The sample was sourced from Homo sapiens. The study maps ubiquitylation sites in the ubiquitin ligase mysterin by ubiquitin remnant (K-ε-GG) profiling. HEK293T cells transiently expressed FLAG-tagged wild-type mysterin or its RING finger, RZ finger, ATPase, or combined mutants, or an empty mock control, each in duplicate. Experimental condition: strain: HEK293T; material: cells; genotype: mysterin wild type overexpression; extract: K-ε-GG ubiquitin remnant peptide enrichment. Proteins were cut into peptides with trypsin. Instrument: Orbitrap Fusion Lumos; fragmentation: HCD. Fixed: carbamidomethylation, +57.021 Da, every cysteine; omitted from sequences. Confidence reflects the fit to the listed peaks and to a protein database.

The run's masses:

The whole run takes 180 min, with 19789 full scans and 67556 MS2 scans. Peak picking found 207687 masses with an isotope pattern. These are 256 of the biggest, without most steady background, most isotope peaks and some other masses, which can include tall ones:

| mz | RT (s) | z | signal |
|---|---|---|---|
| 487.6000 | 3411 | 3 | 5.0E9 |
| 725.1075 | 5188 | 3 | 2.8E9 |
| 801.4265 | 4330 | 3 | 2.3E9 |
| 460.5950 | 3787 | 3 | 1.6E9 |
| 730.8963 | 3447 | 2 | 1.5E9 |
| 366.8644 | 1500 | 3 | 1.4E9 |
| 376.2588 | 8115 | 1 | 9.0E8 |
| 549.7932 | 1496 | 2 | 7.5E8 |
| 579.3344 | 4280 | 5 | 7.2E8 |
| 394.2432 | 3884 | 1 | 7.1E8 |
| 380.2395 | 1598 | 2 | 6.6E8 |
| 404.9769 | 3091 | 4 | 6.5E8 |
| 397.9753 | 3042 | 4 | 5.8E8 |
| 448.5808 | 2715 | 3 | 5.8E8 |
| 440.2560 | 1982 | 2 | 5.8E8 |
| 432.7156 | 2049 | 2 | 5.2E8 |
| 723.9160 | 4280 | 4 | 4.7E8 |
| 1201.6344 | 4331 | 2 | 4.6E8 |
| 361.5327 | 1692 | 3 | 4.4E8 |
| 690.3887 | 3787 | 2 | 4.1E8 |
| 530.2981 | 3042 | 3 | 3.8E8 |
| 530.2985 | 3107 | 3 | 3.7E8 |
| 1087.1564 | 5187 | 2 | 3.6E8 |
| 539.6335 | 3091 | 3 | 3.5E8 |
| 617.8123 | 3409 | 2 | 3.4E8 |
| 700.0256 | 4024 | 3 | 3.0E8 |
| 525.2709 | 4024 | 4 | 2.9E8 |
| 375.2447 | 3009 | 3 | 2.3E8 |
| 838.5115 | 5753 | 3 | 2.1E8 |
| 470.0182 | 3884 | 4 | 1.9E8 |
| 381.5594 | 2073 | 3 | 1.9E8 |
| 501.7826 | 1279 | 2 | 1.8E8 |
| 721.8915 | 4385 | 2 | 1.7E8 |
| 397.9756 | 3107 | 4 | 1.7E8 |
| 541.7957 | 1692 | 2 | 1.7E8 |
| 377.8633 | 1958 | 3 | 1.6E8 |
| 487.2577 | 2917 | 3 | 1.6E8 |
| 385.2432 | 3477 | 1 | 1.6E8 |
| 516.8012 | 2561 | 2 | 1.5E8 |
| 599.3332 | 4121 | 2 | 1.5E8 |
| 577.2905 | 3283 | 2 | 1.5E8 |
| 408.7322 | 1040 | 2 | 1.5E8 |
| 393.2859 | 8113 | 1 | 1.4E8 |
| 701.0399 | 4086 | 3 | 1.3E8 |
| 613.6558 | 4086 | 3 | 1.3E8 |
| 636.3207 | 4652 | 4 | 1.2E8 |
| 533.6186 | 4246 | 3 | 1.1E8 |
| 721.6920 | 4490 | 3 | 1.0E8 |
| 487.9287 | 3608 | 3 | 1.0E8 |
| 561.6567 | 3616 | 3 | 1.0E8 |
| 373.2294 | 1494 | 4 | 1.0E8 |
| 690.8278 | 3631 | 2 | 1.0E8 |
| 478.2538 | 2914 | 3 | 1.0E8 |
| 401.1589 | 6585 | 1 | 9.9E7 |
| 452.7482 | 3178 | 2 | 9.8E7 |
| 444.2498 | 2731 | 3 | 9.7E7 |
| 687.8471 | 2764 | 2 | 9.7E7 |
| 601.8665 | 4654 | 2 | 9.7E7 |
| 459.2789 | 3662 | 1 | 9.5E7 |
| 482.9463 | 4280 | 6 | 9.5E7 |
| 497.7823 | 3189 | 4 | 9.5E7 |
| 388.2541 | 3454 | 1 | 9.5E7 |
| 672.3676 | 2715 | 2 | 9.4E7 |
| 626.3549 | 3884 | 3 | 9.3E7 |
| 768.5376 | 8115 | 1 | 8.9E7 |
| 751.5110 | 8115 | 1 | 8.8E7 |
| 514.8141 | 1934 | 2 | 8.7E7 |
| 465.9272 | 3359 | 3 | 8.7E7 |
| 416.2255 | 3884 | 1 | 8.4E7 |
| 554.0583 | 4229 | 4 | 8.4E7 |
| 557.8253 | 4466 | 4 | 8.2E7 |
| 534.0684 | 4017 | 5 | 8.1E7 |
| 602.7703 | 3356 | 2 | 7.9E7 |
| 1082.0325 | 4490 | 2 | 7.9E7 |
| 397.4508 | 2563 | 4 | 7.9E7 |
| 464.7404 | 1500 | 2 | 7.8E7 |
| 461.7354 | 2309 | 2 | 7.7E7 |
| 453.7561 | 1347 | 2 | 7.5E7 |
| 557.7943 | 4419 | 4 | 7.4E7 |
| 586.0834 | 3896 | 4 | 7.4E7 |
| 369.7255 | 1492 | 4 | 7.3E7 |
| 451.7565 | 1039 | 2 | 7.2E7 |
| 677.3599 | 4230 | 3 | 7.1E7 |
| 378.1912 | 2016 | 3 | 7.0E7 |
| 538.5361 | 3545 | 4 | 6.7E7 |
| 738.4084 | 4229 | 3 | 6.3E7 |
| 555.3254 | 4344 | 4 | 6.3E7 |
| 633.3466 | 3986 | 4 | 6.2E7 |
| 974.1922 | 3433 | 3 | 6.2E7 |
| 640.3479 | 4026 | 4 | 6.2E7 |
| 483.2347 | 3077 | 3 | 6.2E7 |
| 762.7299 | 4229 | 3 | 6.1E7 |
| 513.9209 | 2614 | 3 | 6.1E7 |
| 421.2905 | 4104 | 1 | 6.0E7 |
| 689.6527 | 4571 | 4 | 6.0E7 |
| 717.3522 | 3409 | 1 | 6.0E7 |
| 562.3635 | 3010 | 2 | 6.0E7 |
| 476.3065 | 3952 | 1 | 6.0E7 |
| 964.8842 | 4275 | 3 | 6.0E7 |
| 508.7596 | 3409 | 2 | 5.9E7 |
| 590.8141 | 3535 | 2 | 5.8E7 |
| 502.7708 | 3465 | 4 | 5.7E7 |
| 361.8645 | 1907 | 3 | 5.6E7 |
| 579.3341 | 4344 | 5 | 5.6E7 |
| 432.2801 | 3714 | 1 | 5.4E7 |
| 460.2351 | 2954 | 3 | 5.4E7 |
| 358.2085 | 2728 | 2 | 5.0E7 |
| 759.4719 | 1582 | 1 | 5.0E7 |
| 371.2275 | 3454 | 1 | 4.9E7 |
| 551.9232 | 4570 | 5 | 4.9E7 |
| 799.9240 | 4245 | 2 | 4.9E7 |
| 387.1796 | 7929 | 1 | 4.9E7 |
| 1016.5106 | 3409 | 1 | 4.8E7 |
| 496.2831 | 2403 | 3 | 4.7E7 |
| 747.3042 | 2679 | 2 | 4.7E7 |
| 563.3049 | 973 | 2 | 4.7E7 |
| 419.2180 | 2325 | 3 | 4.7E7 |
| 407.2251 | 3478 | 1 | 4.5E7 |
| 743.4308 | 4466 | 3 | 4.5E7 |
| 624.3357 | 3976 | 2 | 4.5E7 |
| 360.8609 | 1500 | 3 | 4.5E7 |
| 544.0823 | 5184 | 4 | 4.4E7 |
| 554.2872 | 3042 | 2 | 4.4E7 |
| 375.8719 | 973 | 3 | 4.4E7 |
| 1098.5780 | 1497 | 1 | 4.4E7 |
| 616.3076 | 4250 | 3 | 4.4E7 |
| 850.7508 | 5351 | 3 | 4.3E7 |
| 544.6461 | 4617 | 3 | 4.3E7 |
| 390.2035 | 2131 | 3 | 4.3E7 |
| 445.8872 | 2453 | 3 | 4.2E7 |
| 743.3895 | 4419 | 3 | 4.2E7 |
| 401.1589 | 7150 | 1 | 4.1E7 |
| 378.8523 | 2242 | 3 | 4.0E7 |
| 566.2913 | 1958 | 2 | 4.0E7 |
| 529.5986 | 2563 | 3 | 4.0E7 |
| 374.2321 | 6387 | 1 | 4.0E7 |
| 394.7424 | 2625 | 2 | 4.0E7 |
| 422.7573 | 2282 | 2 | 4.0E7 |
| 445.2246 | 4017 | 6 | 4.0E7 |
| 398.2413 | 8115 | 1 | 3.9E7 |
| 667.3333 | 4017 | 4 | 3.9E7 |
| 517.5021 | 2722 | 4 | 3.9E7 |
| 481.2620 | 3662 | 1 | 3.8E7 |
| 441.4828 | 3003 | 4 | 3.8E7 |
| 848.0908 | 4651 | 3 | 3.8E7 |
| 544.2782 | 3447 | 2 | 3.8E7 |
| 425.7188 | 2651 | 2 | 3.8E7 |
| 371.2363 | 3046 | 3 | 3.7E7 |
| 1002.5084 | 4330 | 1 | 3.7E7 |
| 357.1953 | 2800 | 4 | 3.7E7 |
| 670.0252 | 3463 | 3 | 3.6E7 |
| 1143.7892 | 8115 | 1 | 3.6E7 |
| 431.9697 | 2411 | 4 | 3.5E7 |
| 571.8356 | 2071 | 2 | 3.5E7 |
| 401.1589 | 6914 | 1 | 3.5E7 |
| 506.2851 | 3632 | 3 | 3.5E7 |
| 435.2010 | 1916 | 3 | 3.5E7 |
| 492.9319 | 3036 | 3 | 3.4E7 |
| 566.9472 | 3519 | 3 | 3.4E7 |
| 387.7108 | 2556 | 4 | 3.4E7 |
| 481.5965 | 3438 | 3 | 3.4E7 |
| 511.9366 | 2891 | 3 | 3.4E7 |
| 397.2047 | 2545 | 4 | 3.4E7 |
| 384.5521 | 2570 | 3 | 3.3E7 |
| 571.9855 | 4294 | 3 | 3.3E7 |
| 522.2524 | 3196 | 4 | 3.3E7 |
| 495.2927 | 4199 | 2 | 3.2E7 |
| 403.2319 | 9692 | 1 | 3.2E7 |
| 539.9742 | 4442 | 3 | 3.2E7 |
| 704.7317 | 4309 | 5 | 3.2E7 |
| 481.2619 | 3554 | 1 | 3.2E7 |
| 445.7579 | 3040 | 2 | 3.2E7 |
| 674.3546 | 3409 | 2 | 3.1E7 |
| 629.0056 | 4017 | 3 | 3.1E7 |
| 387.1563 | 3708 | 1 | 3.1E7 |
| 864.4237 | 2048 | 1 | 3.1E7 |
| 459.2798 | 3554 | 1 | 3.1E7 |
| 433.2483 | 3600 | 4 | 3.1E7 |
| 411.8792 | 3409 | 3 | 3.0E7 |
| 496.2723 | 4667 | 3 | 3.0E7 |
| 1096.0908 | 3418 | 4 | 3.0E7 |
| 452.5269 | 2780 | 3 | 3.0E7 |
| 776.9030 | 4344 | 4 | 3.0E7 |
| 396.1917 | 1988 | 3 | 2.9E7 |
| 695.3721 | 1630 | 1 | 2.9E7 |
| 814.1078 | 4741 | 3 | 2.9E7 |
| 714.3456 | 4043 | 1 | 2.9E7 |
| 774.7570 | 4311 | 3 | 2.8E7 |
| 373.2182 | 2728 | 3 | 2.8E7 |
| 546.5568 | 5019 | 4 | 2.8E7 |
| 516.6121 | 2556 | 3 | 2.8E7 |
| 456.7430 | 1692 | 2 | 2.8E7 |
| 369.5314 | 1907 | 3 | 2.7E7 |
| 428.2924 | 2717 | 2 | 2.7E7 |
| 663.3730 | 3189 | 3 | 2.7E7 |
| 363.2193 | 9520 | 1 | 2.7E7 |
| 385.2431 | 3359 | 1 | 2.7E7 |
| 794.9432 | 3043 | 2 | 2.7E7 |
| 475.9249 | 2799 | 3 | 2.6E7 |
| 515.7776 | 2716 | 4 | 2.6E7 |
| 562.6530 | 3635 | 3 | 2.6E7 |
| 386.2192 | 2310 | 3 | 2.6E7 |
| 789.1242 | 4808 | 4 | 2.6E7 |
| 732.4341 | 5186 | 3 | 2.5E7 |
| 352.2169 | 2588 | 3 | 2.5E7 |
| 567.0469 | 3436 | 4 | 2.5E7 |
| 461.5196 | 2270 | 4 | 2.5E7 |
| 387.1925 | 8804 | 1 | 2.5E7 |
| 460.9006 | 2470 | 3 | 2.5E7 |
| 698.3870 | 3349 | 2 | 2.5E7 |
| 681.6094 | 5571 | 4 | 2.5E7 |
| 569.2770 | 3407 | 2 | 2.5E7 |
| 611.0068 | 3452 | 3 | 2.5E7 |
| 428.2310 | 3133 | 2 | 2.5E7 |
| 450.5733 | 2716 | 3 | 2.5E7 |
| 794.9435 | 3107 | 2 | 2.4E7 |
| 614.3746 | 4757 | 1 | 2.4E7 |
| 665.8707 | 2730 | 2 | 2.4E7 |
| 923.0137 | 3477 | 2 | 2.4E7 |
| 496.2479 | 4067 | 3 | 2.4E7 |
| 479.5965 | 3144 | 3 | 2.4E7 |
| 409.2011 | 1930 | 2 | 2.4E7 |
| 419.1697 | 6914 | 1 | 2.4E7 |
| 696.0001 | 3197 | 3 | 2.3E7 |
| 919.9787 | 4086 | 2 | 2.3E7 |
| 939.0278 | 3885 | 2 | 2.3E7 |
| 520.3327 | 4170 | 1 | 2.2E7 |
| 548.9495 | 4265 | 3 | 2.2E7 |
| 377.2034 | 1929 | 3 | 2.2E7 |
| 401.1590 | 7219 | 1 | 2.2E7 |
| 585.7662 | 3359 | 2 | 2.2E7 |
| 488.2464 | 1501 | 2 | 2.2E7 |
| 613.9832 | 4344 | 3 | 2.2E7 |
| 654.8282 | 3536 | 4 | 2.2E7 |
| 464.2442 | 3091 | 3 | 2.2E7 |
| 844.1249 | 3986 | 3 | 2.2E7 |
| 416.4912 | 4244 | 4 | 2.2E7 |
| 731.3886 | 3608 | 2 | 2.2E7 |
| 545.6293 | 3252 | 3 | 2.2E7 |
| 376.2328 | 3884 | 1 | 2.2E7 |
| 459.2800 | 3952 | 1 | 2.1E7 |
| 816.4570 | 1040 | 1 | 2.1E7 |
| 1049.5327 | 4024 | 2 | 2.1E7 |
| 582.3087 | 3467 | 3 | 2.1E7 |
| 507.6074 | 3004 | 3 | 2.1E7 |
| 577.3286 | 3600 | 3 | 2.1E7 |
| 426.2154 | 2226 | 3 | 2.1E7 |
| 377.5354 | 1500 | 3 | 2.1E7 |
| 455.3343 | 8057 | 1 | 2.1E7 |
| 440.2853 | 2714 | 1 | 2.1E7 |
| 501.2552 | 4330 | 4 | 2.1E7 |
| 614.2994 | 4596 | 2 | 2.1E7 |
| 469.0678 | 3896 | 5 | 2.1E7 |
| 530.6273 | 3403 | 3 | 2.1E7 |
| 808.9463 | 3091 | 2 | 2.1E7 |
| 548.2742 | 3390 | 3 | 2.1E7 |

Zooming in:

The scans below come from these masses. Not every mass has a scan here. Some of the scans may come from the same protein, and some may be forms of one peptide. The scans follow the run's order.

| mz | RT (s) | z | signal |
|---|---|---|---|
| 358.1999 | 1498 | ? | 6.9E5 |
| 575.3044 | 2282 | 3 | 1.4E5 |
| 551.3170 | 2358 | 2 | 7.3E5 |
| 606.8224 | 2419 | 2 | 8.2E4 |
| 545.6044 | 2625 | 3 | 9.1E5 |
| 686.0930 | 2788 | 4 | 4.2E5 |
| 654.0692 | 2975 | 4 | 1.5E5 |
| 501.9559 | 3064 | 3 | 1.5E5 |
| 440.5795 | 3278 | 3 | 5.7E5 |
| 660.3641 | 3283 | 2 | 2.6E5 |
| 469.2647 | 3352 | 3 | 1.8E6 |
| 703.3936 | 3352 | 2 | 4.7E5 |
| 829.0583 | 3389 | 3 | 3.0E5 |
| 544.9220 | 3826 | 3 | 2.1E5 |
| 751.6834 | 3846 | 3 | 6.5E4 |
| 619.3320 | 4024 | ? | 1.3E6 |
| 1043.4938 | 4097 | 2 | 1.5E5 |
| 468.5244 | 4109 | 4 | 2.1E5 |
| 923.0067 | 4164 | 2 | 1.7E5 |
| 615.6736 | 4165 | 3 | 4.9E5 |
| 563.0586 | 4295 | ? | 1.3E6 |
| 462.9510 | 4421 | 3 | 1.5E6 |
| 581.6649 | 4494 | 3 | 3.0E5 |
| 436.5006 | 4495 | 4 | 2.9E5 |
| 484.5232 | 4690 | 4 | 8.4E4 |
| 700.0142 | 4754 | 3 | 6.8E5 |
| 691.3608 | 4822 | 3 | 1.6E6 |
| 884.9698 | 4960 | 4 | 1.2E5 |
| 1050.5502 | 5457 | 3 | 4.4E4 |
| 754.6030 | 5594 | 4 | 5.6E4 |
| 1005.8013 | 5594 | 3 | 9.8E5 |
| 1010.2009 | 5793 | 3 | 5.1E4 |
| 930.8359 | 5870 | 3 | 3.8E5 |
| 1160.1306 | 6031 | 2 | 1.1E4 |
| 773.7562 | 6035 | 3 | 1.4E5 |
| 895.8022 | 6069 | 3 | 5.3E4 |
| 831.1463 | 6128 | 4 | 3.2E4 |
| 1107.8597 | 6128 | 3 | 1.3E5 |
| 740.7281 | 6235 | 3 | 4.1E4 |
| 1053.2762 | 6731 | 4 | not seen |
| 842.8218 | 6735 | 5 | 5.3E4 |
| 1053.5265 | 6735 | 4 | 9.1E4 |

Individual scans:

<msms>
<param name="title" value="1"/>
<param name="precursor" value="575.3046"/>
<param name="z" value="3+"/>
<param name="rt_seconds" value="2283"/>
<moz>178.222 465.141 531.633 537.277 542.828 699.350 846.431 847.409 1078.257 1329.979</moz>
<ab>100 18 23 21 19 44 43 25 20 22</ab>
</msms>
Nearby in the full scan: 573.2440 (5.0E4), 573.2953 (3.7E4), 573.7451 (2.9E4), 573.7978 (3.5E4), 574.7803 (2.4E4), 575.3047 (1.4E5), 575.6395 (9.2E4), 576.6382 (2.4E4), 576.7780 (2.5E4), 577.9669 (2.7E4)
Labelled peaks: 537.277 [b5], 699.350 [y6], 846.431 [y7]
Match: AVTHQVK[GG]FGQQNPR
Assignment confidence: low, 60%
Source protein: Zinc finger CCCH domain-containing protein 15 (ZC3H15, Q8WU90), if the peptide is right

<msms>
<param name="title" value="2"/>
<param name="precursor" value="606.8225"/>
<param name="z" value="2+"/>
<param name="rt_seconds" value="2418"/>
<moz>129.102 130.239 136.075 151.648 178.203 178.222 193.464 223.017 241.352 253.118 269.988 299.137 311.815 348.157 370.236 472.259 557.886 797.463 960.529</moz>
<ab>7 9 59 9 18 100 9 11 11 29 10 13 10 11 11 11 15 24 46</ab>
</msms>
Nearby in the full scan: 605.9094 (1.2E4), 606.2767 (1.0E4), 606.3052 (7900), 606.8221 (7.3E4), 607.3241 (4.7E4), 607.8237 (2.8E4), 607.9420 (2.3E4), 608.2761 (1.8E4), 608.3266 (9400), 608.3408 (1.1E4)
Labelled peaks: 136.075 [immonium Y], 253.118 [y2], 472.259 [b7-NH3++], 797.463 [b6], 960.529 [b7]
Match: KK[GG]ANLQYYA
Assignment confidence: moderate, 70%
Next best: K[GG]KANLQYYA (very low, 20%)
Positional isomers that this scan does not fully resolve.
Source protein: 26S proteasome regulatory subunit 6A (PSMC3, P17980)

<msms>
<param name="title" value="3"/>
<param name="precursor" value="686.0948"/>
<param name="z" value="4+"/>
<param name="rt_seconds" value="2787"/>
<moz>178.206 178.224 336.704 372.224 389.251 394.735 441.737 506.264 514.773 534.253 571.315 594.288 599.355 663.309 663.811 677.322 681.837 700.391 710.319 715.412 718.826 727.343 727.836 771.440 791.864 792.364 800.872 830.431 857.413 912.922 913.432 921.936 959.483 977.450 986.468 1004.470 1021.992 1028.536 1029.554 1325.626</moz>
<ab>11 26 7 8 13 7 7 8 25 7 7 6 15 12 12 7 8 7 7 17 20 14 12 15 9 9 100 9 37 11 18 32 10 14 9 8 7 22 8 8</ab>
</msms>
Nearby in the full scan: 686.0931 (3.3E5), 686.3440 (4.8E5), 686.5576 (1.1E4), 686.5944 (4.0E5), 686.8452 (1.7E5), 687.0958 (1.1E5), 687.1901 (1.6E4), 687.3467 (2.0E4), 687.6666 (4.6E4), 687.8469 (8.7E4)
Labelled peaks: 372.224 [b3], 389.251 [y2], 441.737 [b8-NH3++], 506.264 [b9-NH3++], 514.773 [b9++], 534.253 [y13+++], 571.315 [b10++], 599.355 [b5], 663.309 [y11++], 663.811 [y11++ M+1], 681.837 [parent-NH3++++], 700.391 [b6], 715.412 [y6], 718.826 [y12-NH3++], 727.343 [y12++], 771.440 [b7], 791.864 [y13-H2O++], 792.364 [y13-NH3++], 800.872 [y13++], 830.431 [y7], 857.413 [y14++], 912.922 [y15-H2O++], 913.432 [y15-NH3++], 921.936 [y15++], 959.483 [y8], 977.450 [y16-NH3++], 1028.536 [b9], 1325.626 [y11]
Match: KKDQVTAQEIFQDNHEDGPTAK[GG]K
Assignment confidence: moderate, 70%
Next best: KKDQVTAQEIFQDNHEDGPTAKK[GG] (very low, 25%)
Positional isomers that this scan does not fully resolve.
Source protein: X-ray repair cross-complementing protein 5 (XRCC5, P13010)

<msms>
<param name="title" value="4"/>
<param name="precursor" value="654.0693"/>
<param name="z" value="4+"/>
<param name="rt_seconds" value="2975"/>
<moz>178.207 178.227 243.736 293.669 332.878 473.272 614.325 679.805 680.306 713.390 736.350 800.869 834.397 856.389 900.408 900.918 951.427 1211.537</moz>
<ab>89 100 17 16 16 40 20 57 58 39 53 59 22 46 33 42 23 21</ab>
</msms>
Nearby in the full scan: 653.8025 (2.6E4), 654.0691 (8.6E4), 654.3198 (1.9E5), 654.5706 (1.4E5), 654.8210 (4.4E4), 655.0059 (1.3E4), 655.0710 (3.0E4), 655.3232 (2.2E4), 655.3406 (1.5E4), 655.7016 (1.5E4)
Labelled peaks: 473.272 [y5], 614.325 [b4], 679.805 [y12++], 680.306 [y12++ M+1], 713.390 [b5], 736.350 [y13++], 800.869 [y14++], 856.389 [y15-NH3++], 900.408 [y16++], 900.918 [y16++ M+1], 951.427 [y9-NH3], 1211.537 [y11]
Match: K[GG]KDQVTAQEIFQDNHEDGPTAK
Assignment confidence: low, 50%
Next best: KK[GG]DQVTAQEIFQDNHEDGPTAK (low, 40%)
Positional isomers that this scan does not fully resolve.
Source protein: X-ray repair cross-complementing protein 5 (XRCC5, P13010)

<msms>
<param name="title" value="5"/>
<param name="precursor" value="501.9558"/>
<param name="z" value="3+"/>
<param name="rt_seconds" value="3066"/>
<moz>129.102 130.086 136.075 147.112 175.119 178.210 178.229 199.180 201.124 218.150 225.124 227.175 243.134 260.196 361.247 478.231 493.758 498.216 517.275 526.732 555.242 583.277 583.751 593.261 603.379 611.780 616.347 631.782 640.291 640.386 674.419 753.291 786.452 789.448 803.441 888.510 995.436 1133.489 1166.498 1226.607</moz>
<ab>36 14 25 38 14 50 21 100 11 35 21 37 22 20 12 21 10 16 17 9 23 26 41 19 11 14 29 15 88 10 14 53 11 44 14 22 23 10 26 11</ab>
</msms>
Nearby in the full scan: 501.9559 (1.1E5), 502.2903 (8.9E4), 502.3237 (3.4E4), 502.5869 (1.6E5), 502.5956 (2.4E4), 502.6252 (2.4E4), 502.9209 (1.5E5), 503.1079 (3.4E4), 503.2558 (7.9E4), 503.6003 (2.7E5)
Labelled peaks: 129.102 [y1-H2O], 130.086 [y1-NH3], 147.112 [y1], 260.196 [y2], 361.247 [y3], 517.275 [b4], 603.379 [y4], 616.347 [b5], 674.419 [y5], 789.448 [y6], 888.510 [y7]
Match: KTWTVVDAK[GG]TLK
Assignment confidence: very high, 99%
Source protein: X-ray repair cross-complementing protein 5 (XRCC5, P13010)

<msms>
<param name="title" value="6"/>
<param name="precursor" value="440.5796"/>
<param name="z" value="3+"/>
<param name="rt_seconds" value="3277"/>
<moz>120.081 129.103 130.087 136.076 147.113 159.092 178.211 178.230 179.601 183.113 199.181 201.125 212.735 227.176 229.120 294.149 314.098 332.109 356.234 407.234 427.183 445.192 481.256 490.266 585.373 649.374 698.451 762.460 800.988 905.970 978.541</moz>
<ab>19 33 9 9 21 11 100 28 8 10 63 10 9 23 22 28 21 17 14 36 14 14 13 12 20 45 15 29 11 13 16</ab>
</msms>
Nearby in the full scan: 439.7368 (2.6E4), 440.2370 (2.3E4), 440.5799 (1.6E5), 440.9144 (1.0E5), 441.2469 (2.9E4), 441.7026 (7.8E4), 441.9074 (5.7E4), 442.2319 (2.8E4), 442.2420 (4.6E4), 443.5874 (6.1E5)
Labelled peaks: 129.103 [y1-H2O], 130.087 [y1-NH3], 147.113 [y1], 199.181 [a2], 201.125 [int. LD-CO], 227.176 [b2], 229.120 [int. LD], 294.149 [y2], 314.098 [int. DSE-H2O], 332.109 [int. DSE], 407.234 [y3], 445.192 [int. LDSE], 481.256 [y7-NH3++], 585.373 [y4-CH4SO], 649.374 [y4], 762.460 [y5], 978.541 [y7]
Match: LLDSEIK[GG]IM[Oxidation]K
Assignment confidence: very high, 99%
Source protein: 26S proteasome regulatory subunit 6A (PSMC3, P17980)

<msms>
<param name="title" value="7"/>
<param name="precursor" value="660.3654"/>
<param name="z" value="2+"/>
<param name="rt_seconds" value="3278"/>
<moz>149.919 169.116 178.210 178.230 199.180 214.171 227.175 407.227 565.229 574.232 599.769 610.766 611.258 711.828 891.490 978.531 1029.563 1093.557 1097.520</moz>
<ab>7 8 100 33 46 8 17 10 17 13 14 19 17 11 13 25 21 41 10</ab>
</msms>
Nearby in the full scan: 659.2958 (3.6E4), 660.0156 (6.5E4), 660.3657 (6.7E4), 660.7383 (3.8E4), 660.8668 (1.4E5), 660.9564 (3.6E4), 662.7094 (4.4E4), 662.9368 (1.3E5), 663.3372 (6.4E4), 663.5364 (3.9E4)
The same neutral mass as scan 6, at another charge and at about the same time. Recurring here: that scan's b2, y3 and y7.
Labelled peaks: 199.180 [a2], 227.175 [b2], 407.227 [y3], 891.490 [y6], 978.531 [y7], 1029.563 [y8-CH4SO], 1093.557 [y8]
Match: LLDSEIK[GG]IM[Oxidation]K
Assignment confidence: high, 85%
Next best: LLDSEIKIM[Oxidation]K[GG] (very low, 5%)
Positional isomers that this scan does not fully resolve.
Source protein: 26S proteasome regulatory subunit 6A (PSMC3, P17980)

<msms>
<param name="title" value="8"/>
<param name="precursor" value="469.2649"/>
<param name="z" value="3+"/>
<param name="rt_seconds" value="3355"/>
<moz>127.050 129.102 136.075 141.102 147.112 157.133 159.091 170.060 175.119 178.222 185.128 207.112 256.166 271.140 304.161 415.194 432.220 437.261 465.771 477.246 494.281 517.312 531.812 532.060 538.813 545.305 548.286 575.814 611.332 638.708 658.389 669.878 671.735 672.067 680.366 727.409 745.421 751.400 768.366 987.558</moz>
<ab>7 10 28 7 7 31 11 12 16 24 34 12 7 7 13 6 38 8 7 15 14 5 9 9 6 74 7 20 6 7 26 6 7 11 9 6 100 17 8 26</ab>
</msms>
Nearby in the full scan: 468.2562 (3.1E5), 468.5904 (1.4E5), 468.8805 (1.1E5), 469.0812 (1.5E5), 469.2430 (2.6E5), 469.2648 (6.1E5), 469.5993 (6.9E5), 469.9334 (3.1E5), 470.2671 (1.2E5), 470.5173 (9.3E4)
Labelled peaks: 136.075 [immonium Y], 157.133 [a2], 175.119 [y1], 185.128 [b2], 256.166 [b3], 304.161 [y2], 415.194 [y3-NH3], 432.220 [y3], 477.246 [int. AYK[GG]], 494.281 [y7++], 545.305 [y4], 548.286 [int. AAYK[GG]], 575.814 [y8++], 611.332 [y9++], 658.389 [y5], 727.409 [y6-H2O], 745.421 [y6], 987.558 [y7]
Match: IAAYK[GG]SILQER
Assignment confidence: very high, 99%
Source protein: X-ray repair cross-complementing protein 5 (XRCC5, P13010)

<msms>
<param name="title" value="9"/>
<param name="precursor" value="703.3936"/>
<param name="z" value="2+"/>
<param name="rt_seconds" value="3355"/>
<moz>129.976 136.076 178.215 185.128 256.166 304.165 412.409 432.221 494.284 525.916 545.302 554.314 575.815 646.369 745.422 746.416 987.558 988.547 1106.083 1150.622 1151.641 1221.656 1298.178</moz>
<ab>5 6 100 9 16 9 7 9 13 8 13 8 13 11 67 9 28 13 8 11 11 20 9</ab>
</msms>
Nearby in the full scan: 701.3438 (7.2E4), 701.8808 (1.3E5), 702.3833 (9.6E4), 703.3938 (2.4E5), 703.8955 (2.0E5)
Same neutral mass as scan 8, in a different charge state and at about the same time. The peaks in common include that scan's b3, y2, y3, y4, y6, y7, y7++ and y8++.
Labelled peaks: 136.076 [immonium Y], 185.128 [b2], 256.166 [b3], 304.165 [y2], 432.221 [y3], 494.284 [y7++], 545.302 [y4], 575.815 [y8++], 745.422 [y6], 987.558 [y7], 1150.622 [y8], 1221.656 [y9]
Match: IAAYK[GG]SILQER
Assignment confidence: very high, 99%
Source protein: X-ray repair cross-complementing protein 5 (XRCC5, P13010)

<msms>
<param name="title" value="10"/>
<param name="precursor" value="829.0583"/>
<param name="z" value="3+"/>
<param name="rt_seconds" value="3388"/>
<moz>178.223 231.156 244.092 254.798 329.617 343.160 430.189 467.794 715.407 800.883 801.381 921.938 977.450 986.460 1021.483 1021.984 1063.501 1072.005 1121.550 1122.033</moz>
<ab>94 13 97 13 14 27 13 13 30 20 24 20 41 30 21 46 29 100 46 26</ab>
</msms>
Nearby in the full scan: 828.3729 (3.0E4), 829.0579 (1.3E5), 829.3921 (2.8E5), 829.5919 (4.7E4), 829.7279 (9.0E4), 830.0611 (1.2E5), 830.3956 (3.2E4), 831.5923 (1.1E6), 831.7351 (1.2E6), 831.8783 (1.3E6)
Labelled peaks: 244.092 [b2], 343.160 [b3], 715.407 [y6], 800.883 [y13++], 801.381 [y13++ M+1], 921.938 [y15++], 977.450 [y16-NH3++], 1021.483 [y17++], 1021.984 [y17++ M+1], 1063.501 [y18-NH3++], 1072.005 [y18++], 1121.550 [y19++]
Match: DQVTAQEIFQDNHEDGPTAK[GG]K
Assignment confidence: moderate, 70%
Next best: DQVTAQEIFQDNHEDGPTAKK[GG] (very low, 15%)
Positional isomers that this scan does not fully resolve.
Source protein: X-ray repair cross-complementing protein 5 (XRCC5, P13010)

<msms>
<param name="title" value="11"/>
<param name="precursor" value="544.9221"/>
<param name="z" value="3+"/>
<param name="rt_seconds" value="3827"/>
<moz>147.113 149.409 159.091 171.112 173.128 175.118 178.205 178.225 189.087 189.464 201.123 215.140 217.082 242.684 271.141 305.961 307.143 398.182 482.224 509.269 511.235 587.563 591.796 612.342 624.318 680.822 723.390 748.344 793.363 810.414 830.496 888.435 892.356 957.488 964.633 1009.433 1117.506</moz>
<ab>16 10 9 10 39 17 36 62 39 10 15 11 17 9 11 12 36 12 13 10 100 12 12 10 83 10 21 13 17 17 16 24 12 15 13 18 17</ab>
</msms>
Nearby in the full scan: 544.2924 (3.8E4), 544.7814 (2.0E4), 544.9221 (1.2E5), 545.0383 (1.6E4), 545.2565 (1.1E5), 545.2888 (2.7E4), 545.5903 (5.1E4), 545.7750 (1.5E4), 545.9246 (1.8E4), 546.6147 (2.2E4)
Labelled peaks: 147.113 [y1], 171.112 [int. LG], 189.087 [a2], 217.082 [b2], 307.143 [y2], 511.235 [y4], 624.318 [y5], 723.390 [y6], 810.414 [y7], 892.356 [b7-H2O], 957.488 [y8], 1009.433 [b8], 1117.506 [y9]
Match: SEGK[GG]CFSVLGFCK
Assignment confidence: very high, 99%
Source protein: X-ray repair cross-complementing protein 5 (XRCC5, P13010)

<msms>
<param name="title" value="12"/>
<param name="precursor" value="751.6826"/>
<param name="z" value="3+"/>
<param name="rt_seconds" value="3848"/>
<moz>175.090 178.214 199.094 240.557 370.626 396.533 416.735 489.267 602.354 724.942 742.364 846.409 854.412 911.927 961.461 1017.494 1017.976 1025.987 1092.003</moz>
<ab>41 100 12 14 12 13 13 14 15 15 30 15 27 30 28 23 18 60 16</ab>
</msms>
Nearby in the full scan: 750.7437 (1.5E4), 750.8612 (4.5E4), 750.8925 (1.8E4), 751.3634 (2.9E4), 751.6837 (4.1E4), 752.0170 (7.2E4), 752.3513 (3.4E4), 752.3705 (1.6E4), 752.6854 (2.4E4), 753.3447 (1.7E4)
Labelled peaks: 175.090 [a2], 489.267 [y5], 602.354 [y6], 854.412 [y15++], 911.927 [y16++], 961.461 [y17++], 1025.987 [y18++]
Match: AMEVDERPTEQYSDIGGLDK
Assignment confidence: high, 90%
Source protein: 26S proteasome regulatory subunit 6A (PSMC3, P17980)

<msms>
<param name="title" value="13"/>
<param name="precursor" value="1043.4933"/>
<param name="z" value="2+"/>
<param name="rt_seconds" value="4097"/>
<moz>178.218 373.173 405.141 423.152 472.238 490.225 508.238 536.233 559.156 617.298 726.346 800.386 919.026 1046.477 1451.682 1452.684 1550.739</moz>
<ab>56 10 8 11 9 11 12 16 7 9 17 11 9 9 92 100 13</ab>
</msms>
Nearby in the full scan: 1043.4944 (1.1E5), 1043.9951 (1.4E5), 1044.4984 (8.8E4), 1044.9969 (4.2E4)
Labelled peaks: 373.173 [int. GSDI], 405.141 [b4-H2O], 423.152 [b4], 508.238 [a5], 536.233 [b5], 617.298 [b6-H2O], 726.346 [y11++], 1451.682 [y11], 1452.684 [y11 M+1], 1550.739 [y12]
Match: YGSDIVPFSK[GG]VDEEQMK
Assignment confidence: low, 55%
Next best: YGSDIVPFSKVDEEQMK[GG] (very low, 5%)
Positional isomers that this scan does not fully resolve.
Source protein: X-ray repair cross-complementing protein 5 (XRCC5, P13010), if the peptide is right

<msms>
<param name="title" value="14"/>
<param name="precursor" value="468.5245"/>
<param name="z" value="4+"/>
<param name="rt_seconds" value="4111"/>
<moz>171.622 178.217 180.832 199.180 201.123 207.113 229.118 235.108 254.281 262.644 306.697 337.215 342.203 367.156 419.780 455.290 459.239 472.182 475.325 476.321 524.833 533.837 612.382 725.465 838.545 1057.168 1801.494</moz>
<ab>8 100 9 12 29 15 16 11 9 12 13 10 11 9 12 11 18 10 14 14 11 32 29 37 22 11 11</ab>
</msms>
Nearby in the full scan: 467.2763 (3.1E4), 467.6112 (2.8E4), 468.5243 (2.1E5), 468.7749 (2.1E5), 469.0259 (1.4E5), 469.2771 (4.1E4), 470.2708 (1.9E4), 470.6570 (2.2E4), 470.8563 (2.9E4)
Labelled peaks: 201.123 [int. SL], 207.113 [a2], 229.118 [int. LD], 235.108 [b2], 306.697 [y5++], 342.203 [int. LDI], 419.780 [y7++], 455.290 [int. LDII], 459.239 [b3-H2O], 475.325 [y4], 476.321 [y8++], 524.833 [y9-H2O++], 533.837 [y9++], 612.382 [y5], 725.465 [y6], 838.545 [y7]
Match: FSK[GG]SQLDIIIHSLKK
Assignment confidence: very high, 99%
Source protein: X-ray repair cross-complementing protein 5 (XRCC5, P13010)

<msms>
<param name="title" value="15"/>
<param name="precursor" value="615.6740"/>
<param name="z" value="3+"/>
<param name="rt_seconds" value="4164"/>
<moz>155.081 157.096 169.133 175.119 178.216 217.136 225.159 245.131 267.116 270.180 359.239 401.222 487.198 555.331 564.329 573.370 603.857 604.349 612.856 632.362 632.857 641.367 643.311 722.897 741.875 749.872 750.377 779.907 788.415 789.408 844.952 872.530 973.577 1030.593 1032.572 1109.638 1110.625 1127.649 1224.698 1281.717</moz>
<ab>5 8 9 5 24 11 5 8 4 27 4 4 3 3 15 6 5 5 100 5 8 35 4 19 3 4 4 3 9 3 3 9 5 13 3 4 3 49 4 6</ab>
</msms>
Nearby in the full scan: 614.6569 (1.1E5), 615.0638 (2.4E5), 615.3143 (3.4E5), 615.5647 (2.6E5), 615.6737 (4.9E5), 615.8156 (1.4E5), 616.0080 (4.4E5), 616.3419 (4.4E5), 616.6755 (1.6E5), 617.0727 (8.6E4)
Labelled peaks: 155.081 [int. GP], 157.096 [b2], 175.119 [y1], 217.136 [int. LM-CO], 245.131 [int. LM], 270.180 [b3], 359.239 [y3], 401.222 [b4], 555.331 [y10-H2O++], 564.329 [y10++], 573.370 [y5], 603.857 [y11-H2O++], 604.349 [y11-NH3++], 612.856 [y11++], 632.362 [y12-H2O++], 632.857 [y12-NH3++], 641.367 [y12++], 722.897 [y13++], 779.907 [y14-NH3++], 788.415 [y14++], 844.952 [y15++], 872.530 [y7], 973.577 [y8], 1030.593 [y9], 1109.638 [y10-H2O], 1110.625 [y10-NH3], 1127.649 [y10], 1224.698 [y11], 1281.717 [y12]
Match: GVLMYGPPGTGK[GG]TLLAR
Assignment confidence: very high, 99%
Source protein: 26S proteasome regulatory subunit 6A (PSMC3, P17980)

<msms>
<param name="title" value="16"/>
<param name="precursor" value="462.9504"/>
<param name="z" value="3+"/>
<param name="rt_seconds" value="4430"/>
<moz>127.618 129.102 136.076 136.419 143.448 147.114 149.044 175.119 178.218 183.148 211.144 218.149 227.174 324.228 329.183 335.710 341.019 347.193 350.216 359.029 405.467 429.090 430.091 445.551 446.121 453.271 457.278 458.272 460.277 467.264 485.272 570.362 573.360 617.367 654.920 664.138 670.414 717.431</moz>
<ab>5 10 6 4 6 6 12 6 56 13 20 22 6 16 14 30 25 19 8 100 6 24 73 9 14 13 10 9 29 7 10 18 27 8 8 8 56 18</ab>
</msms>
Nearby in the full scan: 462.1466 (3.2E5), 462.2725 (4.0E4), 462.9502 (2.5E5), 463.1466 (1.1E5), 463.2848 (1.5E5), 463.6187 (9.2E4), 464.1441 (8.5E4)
Labelled peaks: 129.102 [y1-H2O], 147.114 [y1], 218.149 [y2], 324.228 [int. PLI], 329.183 [y3-H2O], 335.710 [y6++], 347.193 [y3], 350.216 [b5-H2O++], 453.271 [int. PLIE], 457.278 [b3], 460.277 [y4], 570.362 [b4], 573.360 [y5], 670.414 [y6], 717.431 [b5]
Match: IK[GG]TLFPLIEAK
Assignment confidence: very high, 99%
Source protein: X-ray repair cross-complementing protein 5 (XRCC5, P13010)

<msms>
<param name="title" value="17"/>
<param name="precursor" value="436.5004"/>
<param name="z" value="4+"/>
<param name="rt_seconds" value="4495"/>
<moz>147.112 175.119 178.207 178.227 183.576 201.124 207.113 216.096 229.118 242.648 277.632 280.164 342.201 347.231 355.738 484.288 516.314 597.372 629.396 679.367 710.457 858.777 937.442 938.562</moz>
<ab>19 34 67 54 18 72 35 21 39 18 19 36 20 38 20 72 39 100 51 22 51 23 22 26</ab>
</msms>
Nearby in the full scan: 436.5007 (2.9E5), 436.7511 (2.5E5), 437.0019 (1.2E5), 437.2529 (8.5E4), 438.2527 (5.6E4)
Compared with scan 14, this peptide measures about 128.10 Da lighter. Shifted by that mass, divided by the ion's charge: that scan's y4 to 347.231 (y3 here), y5 to 484.288 (y4 here), y5++ to 242.648 (y4++ here), y6 to 597.372 (y5 here), y7 to 710.457 (y6 here).
Labelled peaks: 147.112 [y1], 201.124 [int. SL], 207.113 [a2], 229.118 [int. LD], 242.648 [y4++], 342.201 [int. LDI], 347.231 [y3], 355.738 [y6++], 484.288 [y4], 597.372 [y5], 710.457 [y6], 938.562 [y8]
Match: FSK[GG]SQLDIIIHSLK
Assignment confidence: high, 90%
Source protein: X-ray repair cross-complementing protein 5 (XRCC5, P13010)

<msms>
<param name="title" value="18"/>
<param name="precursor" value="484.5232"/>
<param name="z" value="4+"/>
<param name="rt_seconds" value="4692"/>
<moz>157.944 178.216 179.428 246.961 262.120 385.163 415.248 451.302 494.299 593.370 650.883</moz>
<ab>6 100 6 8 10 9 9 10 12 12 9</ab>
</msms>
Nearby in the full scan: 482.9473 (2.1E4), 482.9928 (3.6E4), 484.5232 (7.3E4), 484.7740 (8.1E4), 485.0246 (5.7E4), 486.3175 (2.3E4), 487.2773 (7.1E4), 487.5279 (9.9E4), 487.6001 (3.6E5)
Labelled peaks: 262.120 [b2]
Match: FNNFLKALQEK[GG]VEIK
Assignment confidence: very low, 35%
Next best: FNNFLK[GG]ALQEKVEIK (very low, 20%)
Positional isomers that this scan does not fully resolve.
Source protein: X-ray repair cross-complementing protein 5 (XRCC5, P13010), if the peptide is right

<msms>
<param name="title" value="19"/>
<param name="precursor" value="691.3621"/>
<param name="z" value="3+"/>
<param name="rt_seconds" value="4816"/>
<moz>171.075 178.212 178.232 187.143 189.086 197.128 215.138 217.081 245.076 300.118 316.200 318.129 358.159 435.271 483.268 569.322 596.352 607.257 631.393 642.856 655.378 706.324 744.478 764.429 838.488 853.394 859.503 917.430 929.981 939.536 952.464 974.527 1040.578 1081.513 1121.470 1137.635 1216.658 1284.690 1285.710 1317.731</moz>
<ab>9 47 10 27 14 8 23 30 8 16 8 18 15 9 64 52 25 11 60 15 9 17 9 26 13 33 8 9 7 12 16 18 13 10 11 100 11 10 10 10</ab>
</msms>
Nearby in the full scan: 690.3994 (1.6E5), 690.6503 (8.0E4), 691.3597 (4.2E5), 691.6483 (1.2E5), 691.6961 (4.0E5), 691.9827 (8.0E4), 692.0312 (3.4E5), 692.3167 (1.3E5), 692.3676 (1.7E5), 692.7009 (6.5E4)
Labelled peaks: 187.143 [int. TL-CO], 189.086 [a2], 197.128 [int. TL-H2O], 215.138 [int. TL], 217.081 [b2], 245.076 [int. ED], 300.118 [b3-H2O], 318.129 [b3], 358.159 [int. LED], 483.268 [y4], 569.322 [y9++], 596.352 [y5], 642.856 [y10++], 655.378 [int. PTTK[GG]I], 838.488 [y6], 917.430 [b8-H2O], 939.536 [y7], 1040.578 [y8], 1137.635 [y9]
Match: TDTLEDLFPTTK[GG]IPNPR
Assignment confidence: very high, 99%
Source protein: X-ray repair cross-complementing protein 5 (XRCC5, P13010)

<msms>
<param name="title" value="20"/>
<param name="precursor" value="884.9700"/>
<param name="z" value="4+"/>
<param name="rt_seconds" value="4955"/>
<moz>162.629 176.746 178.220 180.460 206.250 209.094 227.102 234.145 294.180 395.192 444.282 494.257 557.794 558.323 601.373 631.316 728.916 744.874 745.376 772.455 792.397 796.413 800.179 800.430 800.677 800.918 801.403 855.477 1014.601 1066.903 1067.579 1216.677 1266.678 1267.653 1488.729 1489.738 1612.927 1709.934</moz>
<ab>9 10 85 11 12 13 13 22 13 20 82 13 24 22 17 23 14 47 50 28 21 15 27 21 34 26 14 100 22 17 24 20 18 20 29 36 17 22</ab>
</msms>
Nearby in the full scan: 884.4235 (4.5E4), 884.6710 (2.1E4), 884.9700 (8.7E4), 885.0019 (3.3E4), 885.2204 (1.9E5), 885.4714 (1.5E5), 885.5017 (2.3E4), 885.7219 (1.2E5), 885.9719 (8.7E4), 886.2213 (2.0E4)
Labelled peaks: 209.094 [b2-H2O], 227.102 [b2], 234.145 [y2], 395.192 [int. PPAE], 444.282 [y4], 494.257 [int. PPAEV], 558.323 [y9++], 772.455 [y7], 792.397 [b13-NH3++], 855.477 [y15++], 1014.601 [y8], 1216.677 [y10], 1709.934 [y15]
Match: EPLPPIQQHIWNM[Oxidation]LNPPAEVTTK[GG]SQIPLSK
Assignment confidence: high, 90%
Source protein: X-ray repair cross-complementing protein 5 (XRCC5, P13010)

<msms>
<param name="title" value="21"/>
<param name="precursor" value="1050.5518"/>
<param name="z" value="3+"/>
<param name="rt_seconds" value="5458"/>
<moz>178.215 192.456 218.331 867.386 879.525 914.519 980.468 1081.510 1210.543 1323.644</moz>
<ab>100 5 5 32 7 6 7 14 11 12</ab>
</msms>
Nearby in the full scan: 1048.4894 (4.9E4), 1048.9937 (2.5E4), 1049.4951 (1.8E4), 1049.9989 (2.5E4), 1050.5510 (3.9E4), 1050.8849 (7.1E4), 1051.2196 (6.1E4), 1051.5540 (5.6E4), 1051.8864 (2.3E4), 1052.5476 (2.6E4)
Labelled peaks: 867.386 [y7], 879.525 [b9], 980.468 [y8], 1081.510 [y9], 1210.543 [y10], 1323.644 [y11]
Match: LKPGDLVGVNK[GG]DSYLILETLPTEYDSR
Assignment confidence: low, 50%
Next best: LK[GG]PGDLVGVNKDSYLILETLPTEYDSR (very low, 5%)
Positional isomers that this scan does not fully resolve.
Source protein: 26S proteasome regulatory subunit 6A (PSMC3, P17980), if the peptide is right

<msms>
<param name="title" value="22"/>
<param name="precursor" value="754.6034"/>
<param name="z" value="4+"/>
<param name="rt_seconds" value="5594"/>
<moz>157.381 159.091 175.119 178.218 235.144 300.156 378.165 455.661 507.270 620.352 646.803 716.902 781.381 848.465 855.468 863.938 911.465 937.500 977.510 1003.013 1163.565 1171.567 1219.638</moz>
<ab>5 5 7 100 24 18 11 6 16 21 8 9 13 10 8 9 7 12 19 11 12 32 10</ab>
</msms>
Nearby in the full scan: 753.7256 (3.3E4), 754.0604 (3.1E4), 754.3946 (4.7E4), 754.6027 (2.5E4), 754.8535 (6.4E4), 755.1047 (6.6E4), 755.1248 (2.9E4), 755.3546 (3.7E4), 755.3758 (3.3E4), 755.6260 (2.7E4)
Labelled peaks: 175.119 [y1], 507.270 [y4], 620.352 [y5], 848.465 [y7], 977.510 [y8], 1219.638 [y9]
Match: ETVYCLNDDDETEVLK[GG]EDIIQGFR
Assignment confidence: high, 90%
Source protein: X-ray repair cross-complementing protein 5 (XRCC5, P13010)

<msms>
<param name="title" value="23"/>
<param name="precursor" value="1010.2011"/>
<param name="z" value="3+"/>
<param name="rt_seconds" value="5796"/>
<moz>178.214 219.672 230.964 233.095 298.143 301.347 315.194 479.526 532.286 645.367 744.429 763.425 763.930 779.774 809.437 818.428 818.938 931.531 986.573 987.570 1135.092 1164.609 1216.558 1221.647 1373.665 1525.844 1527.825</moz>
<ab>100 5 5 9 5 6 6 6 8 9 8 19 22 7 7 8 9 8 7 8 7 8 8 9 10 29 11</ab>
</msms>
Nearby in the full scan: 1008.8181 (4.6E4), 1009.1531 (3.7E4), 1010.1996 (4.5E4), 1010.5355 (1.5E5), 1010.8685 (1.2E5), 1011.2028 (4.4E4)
Labelled peaks: 233.095 [b2], 532.286 [y5], 645.367 [y6], 744.429 [y7], 763.425 [y13++], 763.930 [y13++ M+1], 818.938 [y14-NH3++], 986.573 [y8], 987.570 [y8 M+1], 1164.609 [y20++], 1525.844 [y13]
Match: TMLELLNQLDGFQPNTQVK[GG]VIAATNR
Assignment confidence: high, 90%
Source protein: 26S proteasome regulatory subunit 6A (PSMC3, P17980)

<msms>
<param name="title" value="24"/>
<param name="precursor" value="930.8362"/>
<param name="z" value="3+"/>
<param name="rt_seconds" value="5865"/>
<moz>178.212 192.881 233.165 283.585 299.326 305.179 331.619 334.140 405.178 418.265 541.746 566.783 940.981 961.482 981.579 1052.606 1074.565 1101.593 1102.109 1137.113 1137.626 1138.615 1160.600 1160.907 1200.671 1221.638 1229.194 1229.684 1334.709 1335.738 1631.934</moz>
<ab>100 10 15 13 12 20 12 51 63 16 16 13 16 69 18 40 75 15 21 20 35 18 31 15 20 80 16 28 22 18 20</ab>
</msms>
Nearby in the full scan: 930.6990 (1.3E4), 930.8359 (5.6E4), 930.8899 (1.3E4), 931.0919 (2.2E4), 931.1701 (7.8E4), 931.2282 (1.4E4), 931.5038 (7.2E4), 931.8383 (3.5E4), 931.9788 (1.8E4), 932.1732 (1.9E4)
Labelled peaks: 305.179 [y3], 334.140 [b3], 405.178 [b4], 418.265 [y4], 961.482 [y9], 1074.565 [y10], 1101.593 [y19++], 1137.113 [y20++], 1221.638 [y11], 1229.194 [y22++], 1334.709 [y12]
Match: DAFALAK[GG]EKAPSIIFIDELDAIGTK
Assignment confidence: moderate, 70%
Next best: DAFALAKEK[GG]APSIIFIDELDAIGTK (very low, 20%)
Positional isomers that this scan does not fully resolve.
Source protein: 26S proteasome regulatory subunit 6A (PSMC3, P17980)

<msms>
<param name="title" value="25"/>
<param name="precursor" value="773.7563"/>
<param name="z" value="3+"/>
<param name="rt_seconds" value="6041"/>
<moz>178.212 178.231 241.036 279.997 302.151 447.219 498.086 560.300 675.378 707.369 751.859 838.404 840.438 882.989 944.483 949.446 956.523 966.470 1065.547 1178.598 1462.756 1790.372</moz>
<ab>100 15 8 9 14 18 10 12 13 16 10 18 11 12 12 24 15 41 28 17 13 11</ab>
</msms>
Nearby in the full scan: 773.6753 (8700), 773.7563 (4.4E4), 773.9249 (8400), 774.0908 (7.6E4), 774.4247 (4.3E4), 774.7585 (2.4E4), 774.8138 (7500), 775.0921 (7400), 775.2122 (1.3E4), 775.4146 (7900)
Labelled peaks: 302.151 [b3-H2O], 447.219 [y5], 560.300 [y6], 675.378 [b5], 707.369 [y7], 838.404 [y8], 949.446 [y9-NH3], 956.523 [b17-H2O++], 966.470 [y9], 1065.547 [y10]
Match: ATFLK[GG]LAGPQLVQMFIGDGAK
Assignment confidence: high, 90%
Source protein: 26S proteasome regulatory subunit 6A (PSMC3, P17980)

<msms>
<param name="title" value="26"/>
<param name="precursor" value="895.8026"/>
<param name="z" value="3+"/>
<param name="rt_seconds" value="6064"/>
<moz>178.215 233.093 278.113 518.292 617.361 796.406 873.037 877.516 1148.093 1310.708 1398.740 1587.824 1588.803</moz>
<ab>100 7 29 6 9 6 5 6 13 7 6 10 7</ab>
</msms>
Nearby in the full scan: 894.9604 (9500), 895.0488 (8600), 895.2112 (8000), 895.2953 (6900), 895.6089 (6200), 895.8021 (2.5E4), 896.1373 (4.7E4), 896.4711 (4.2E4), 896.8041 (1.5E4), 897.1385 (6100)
Labelled peaks: 278.113 [b2], 518.292 [y3], 617.361 [y4], 877.516 [y6], 1148.093 [y19++], 1310.708 [y10], 1587.824 [y12]
Match: YNLPESAPLIYNSFAQFLVK[GG]EK
Assignment confidence: high, 90%
Source protein: 5'-nucleotidase domain-containing protein 1 (NT5DC1, Q5TFE4)

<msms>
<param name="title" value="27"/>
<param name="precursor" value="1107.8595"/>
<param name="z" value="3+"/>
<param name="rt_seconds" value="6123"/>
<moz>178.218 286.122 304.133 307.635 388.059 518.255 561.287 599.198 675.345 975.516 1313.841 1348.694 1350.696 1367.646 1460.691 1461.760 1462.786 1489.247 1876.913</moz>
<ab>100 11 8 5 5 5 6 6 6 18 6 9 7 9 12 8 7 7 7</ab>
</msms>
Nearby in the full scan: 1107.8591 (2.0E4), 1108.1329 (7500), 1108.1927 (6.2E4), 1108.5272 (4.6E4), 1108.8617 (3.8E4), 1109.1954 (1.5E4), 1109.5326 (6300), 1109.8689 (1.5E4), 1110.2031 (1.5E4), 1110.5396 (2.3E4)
Labelled peaks: 286.122 [b3-H2O], 304.133 [b3], 975.516 [y8], 1348.694 [y10], 1461.760 [y11]
Match: MATVWDEAEQDGIGEEVLK[GG]MSTEEIIQR
Assignment confidence: low, 60%
Source protein: 26S proteasome regulatory subunit 6A (PSMC3, P17980), if the peptide is right

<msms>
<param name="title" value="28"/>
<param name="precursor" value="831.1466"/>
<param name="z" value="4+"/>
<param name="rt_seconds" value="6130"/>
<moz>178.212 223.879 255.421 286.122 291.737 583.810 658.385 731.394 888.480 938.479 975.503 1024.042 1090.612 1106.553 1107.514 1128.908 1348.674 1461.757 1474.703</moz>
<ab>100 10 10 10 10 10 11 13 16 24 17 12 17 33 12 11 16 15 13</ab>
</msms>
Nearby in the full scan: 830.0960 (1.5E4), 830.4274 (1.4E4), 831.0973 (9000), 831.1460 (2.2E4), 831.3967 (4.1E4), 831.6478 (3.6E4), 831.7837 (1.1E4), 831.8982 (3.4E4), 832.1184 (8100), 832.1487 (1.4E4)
Labelled peaks: 286.122 [b3-H2O], 658.385 [y5], 731.394 [y11++], 888.480 [y7], 938.479 [y15++], 975.503 [y8], 1106.553 [y9], 1348.674 [y10], 1461.757 [y11]
Match: MATVWDEAEQDGIGEEVLK[GG]MSTEEIIQR
Assignment confidence: high, 90%
Source protein: 26S proteasome regulatory subunit 6A (PSMC3, P17980)

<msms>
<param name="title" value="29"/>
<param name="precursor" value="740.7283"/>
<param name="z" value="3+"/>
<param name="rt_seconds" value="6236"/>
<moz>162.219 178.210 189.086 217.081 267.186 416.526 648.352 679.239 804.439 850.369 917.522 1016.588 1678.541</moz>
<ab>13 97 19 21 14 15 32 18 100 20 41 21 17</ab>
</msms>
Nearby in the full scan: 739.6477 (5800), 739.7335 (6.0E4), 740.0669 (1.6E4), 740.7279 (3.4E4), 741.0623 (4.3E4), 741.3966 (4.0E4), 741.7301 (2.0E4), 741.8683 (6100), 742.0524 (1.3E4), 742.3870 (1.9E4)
Labelled peaks: 189.086 [a2], 217.081 [b2], 648.352 [y5], 804.439 [y7], 917.522 [y8], 1016.588 [y9]
Match: SENFEELLK[GG]VLGVNVM[Oxidation]LR
Assignment confidence: high, 90%
Source protein: Cellular retinoic acid-binding protein 2 (CRABP2, P29373)

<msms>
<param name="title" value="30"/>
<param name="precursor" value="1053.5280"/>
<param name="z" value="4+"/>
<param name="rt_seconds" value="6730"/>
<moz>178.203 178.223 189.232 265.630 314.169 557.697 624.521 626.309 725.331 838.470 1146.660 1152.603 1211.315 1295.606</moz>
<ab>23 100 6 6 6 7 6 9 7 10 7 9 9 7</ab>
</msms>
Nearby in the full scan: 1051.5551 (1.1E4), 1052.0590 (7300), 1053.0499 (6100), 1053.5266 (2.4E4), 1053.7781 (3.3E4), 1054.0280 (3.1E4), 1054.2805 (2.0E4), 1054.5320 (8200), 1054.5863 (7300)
Labelled peaks: 626.309 [y5], 725.331 [b12++], 838.470 [y7], 1295.606 [b22++]
Match: AMEVDERPTEQYSDIGGLDK[GG]QIQELVEAIVLPMNHK at M+1
Assignment confidence: low, 60%
Source protein: 26S proteasome regulatory subunit 6A (PSMC3, P17980), if the peptide is right

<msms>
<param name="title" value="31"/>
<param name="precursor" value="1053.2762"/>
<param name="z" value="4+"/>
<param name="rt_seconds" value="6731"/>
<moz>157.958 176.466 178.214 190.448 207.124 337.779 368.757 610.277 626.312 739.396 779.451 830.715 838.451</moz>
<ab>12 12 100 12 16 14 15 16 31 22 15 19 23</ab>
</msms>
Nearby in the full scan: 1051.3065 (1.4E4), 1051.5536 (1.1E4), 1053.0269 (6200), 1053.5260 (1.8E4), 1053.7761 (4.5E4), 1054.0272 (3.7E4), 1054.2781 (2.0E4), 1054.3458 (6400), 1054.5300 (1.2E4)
Labelled peaks: 626.312 [y5], 739.396 [y6], 838.451 [y7]
Match: AMEVDERPTEQYSDIGGLDK[GG]QIQELVEAIVLPMNHK
Assignment confidence: low, 60%
Source protein: 26S proteasome regulatory subunit 6A (PSMC3, P17980), if the peptide is right

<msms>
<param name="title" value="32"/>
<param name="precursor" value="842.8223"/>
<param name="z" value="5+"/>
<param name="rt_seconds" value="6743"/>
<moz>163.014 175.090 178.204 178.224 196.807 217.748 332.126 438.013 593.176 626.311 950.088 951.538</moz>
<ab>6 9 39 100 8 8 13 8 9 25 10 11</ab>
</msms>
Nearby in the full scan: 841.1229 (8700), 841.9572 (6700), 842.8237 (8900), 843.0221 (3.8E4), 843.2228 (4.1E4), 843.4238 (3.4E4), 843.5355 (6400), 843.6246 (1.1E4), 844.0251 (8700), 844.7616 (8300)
Labelled peaks: 175.090 [a2], 332.126 [b3], 626.311 [y5], 951.538 [y8]
Match: AMEVDERPTEQYSDIGGLDK[GG]QIQELVEAIVLPMNHK
Assignment confidence: low, 60%
Source protein: 26S proteasome regulatory subunit 6A (PSMC3, P17980), if the peptide is right

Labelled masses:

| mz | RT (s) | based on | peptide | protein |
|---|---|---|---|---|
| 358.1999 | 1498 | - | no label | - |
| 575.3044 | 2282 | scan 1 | AVTHQVK[GG]FGQQNPR (uncertain) | ZC3H15, if the peptide is right |
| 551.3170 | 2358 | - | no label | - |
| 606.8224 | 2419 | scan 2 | KK[GG]ANLQYYA (site uncertain) | PSMC3 |
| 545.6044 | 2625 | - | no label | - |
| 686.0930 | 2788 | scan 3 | KKDQVTAQEIFQDNHEDGPTAK[GG]K (site uncertain) | XRCC5 |
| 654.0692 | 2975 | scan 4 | K[GG]KDQVTAQEIFQDNHEDGPTAK (site uncertain) | XRCC5 |
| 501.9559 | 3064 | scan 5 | KTWTVVDAK[GG]TLK | XRCC5 |
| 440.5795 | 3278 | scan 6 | LLDSEIK[GG]IM[Oxidation]K | PSMC3 |
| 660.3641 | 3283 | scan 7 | LLDSEIK[GG]IM[Oxidation]K (site uncertain) | PSMC3 |
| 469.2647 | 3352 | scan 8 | IAAYK[GG]SILQER | XRCC5 |
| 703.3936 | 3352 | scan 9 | IAAYK[GG]SILQER | XRCC5 |
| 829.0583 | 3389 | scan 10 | DQVTAQEIFQDNHEDGPTAK[GG]K (site uncertain) | XRCC5 |
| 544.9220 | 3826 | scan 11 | SEGK[GG]CFSVLGFCK | XRCC5 |
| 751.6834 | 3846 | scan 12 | AMEVDERPTEQYSDIGGLDK | PSMC3 |
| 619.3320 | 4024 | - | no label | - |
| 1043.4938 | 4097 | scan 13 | YGSDIVPFSK[GG]VDEEQMK (uncertain) | XRCC5, if the peptide is right |
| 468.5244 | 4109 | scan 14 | FSK[GG]SQLDIIIHSLKK | XRCC5 |
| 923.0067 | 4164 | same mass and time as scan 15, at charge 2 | GVLMYGPPGTGK[GG]TLLAR | PSMC3 |
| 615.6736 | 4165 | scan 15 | GVLMYGPPGTGK[GG]TLLAR | PSMC3 |
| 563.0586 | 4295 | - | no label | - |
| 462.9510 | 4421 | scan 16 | IK[GG]TLFPLIEAK | XRCC5 |
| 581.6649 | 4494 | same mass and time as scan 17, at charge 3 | FSK[GG]SQLDIIIHSLK | XRCC5 |
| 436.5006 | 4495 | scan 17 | FSK[GG]SQLDIIIHSLK | XRCC5 |
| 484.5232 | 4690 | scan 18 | FNNFLKALQEK[GG]VEIK (only a guess) | XRCC5, if the peptide is right |
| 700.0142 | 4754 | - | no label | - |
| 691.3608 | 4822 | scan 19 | TDTLEDLFPTTK[GG]IPNPR | XRCC5 |
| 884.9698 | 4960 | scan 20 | EPLPPIQQHIWNM[Oxidation]LNPPAEVTTK[GG]SQIPLSK | XRCC5 |
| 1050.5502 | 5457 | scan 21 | LKPGDLVGVNK[GG]DSYLILETLPTEYDSR (uncertain) | PSMC3, if the peptide is right |
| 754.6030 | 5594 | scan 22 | ETVYCLNDDDETEVLK[GG]EDIIQGFR | XRCC5 |
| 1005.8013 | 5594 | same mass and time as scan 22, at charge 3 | ETVYCLNDDDETEVLK[GG]EDIIQGFR | XRCC5 |
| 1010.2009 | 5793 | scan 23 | TMLELLNQLDGFQPNTQVK[GG]VIAATNR | PSMC3 |
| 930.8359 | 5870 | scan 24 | DAFALAK[GG]EKAPSIIFIDELDAIGTK (site uncertain) | PSMC3 |
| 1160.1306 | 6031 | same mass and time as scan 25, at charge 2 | ATFLK[GG]LAGPQLVQMFIGDGAK | PSMC3 |
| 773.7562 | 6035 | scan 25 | ATFLK[GG]LAGPQLVQMFIGDGAK | PSMC3 |
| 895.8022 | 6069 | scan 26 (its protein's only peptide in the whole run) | YNLPESAPLIYNSFAQFLVK[GG]EK | NT5DC1 (rests on one peptide) |
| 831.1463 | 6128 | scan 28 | MATVWDEAEQDGIGEEVLK[GG]MSTEEIIQR | PSMC3 |
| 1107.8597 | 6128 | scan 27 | MATVWDEAEQDGIGEEVLK[GG]MSTEEIIQR (uncertain) | PSMC3, if the peptide is right |
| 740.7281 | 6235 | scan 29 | SENFEELLK[GG]VLGVNVM[Oxidation]LR | CRABP2 |
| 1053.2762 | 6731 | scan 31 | AMEVDERPTEQYSDIGGLDK[GG]QIQELVEAIVLPMNHK (uncertain) | PSMC3, if the peptide is right |
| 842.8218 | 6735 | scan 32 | AMEVDERPTEQYSDIGGLDK[GG]QIQELVEAIVLPMNHK (uncertain) | PSMC3, if the peptide is right |
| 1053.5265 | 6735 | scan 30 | AMEVDERPTEQYSDIGGLDK[GG]QIQELVEAIVLPMNHK at M+1 (uncertain) | PSMC3, if the peptide is right |

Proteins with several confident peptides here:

- Scans 2, 6, 7, 12, 15, 23, 24, 25 and 28: 8 peptides of 26S proteasome regulatory subunit 6A (PSMC3, P17980). These scans cover residues 17-44, 47-56, 174-193, 222-238, 246-266, 270-294, 309-334 and 431-439 of its 439 residues. Scans 21, 27, 30, 31 and 32 may belong here too.
- Scans 3, 4, 5, 8, 9, 10, 11, 14, 16, 17, 19, 20 and 22: 12 peptides of X-ray repair cross-complementing protein 5 (XRCC5, P13010). These scans cover residues 142-156, 261-271, 274-285, 292-315, 335-347, 470-486 and 503-566 of its 732 residues. Scans 13 and 18 may belong here too.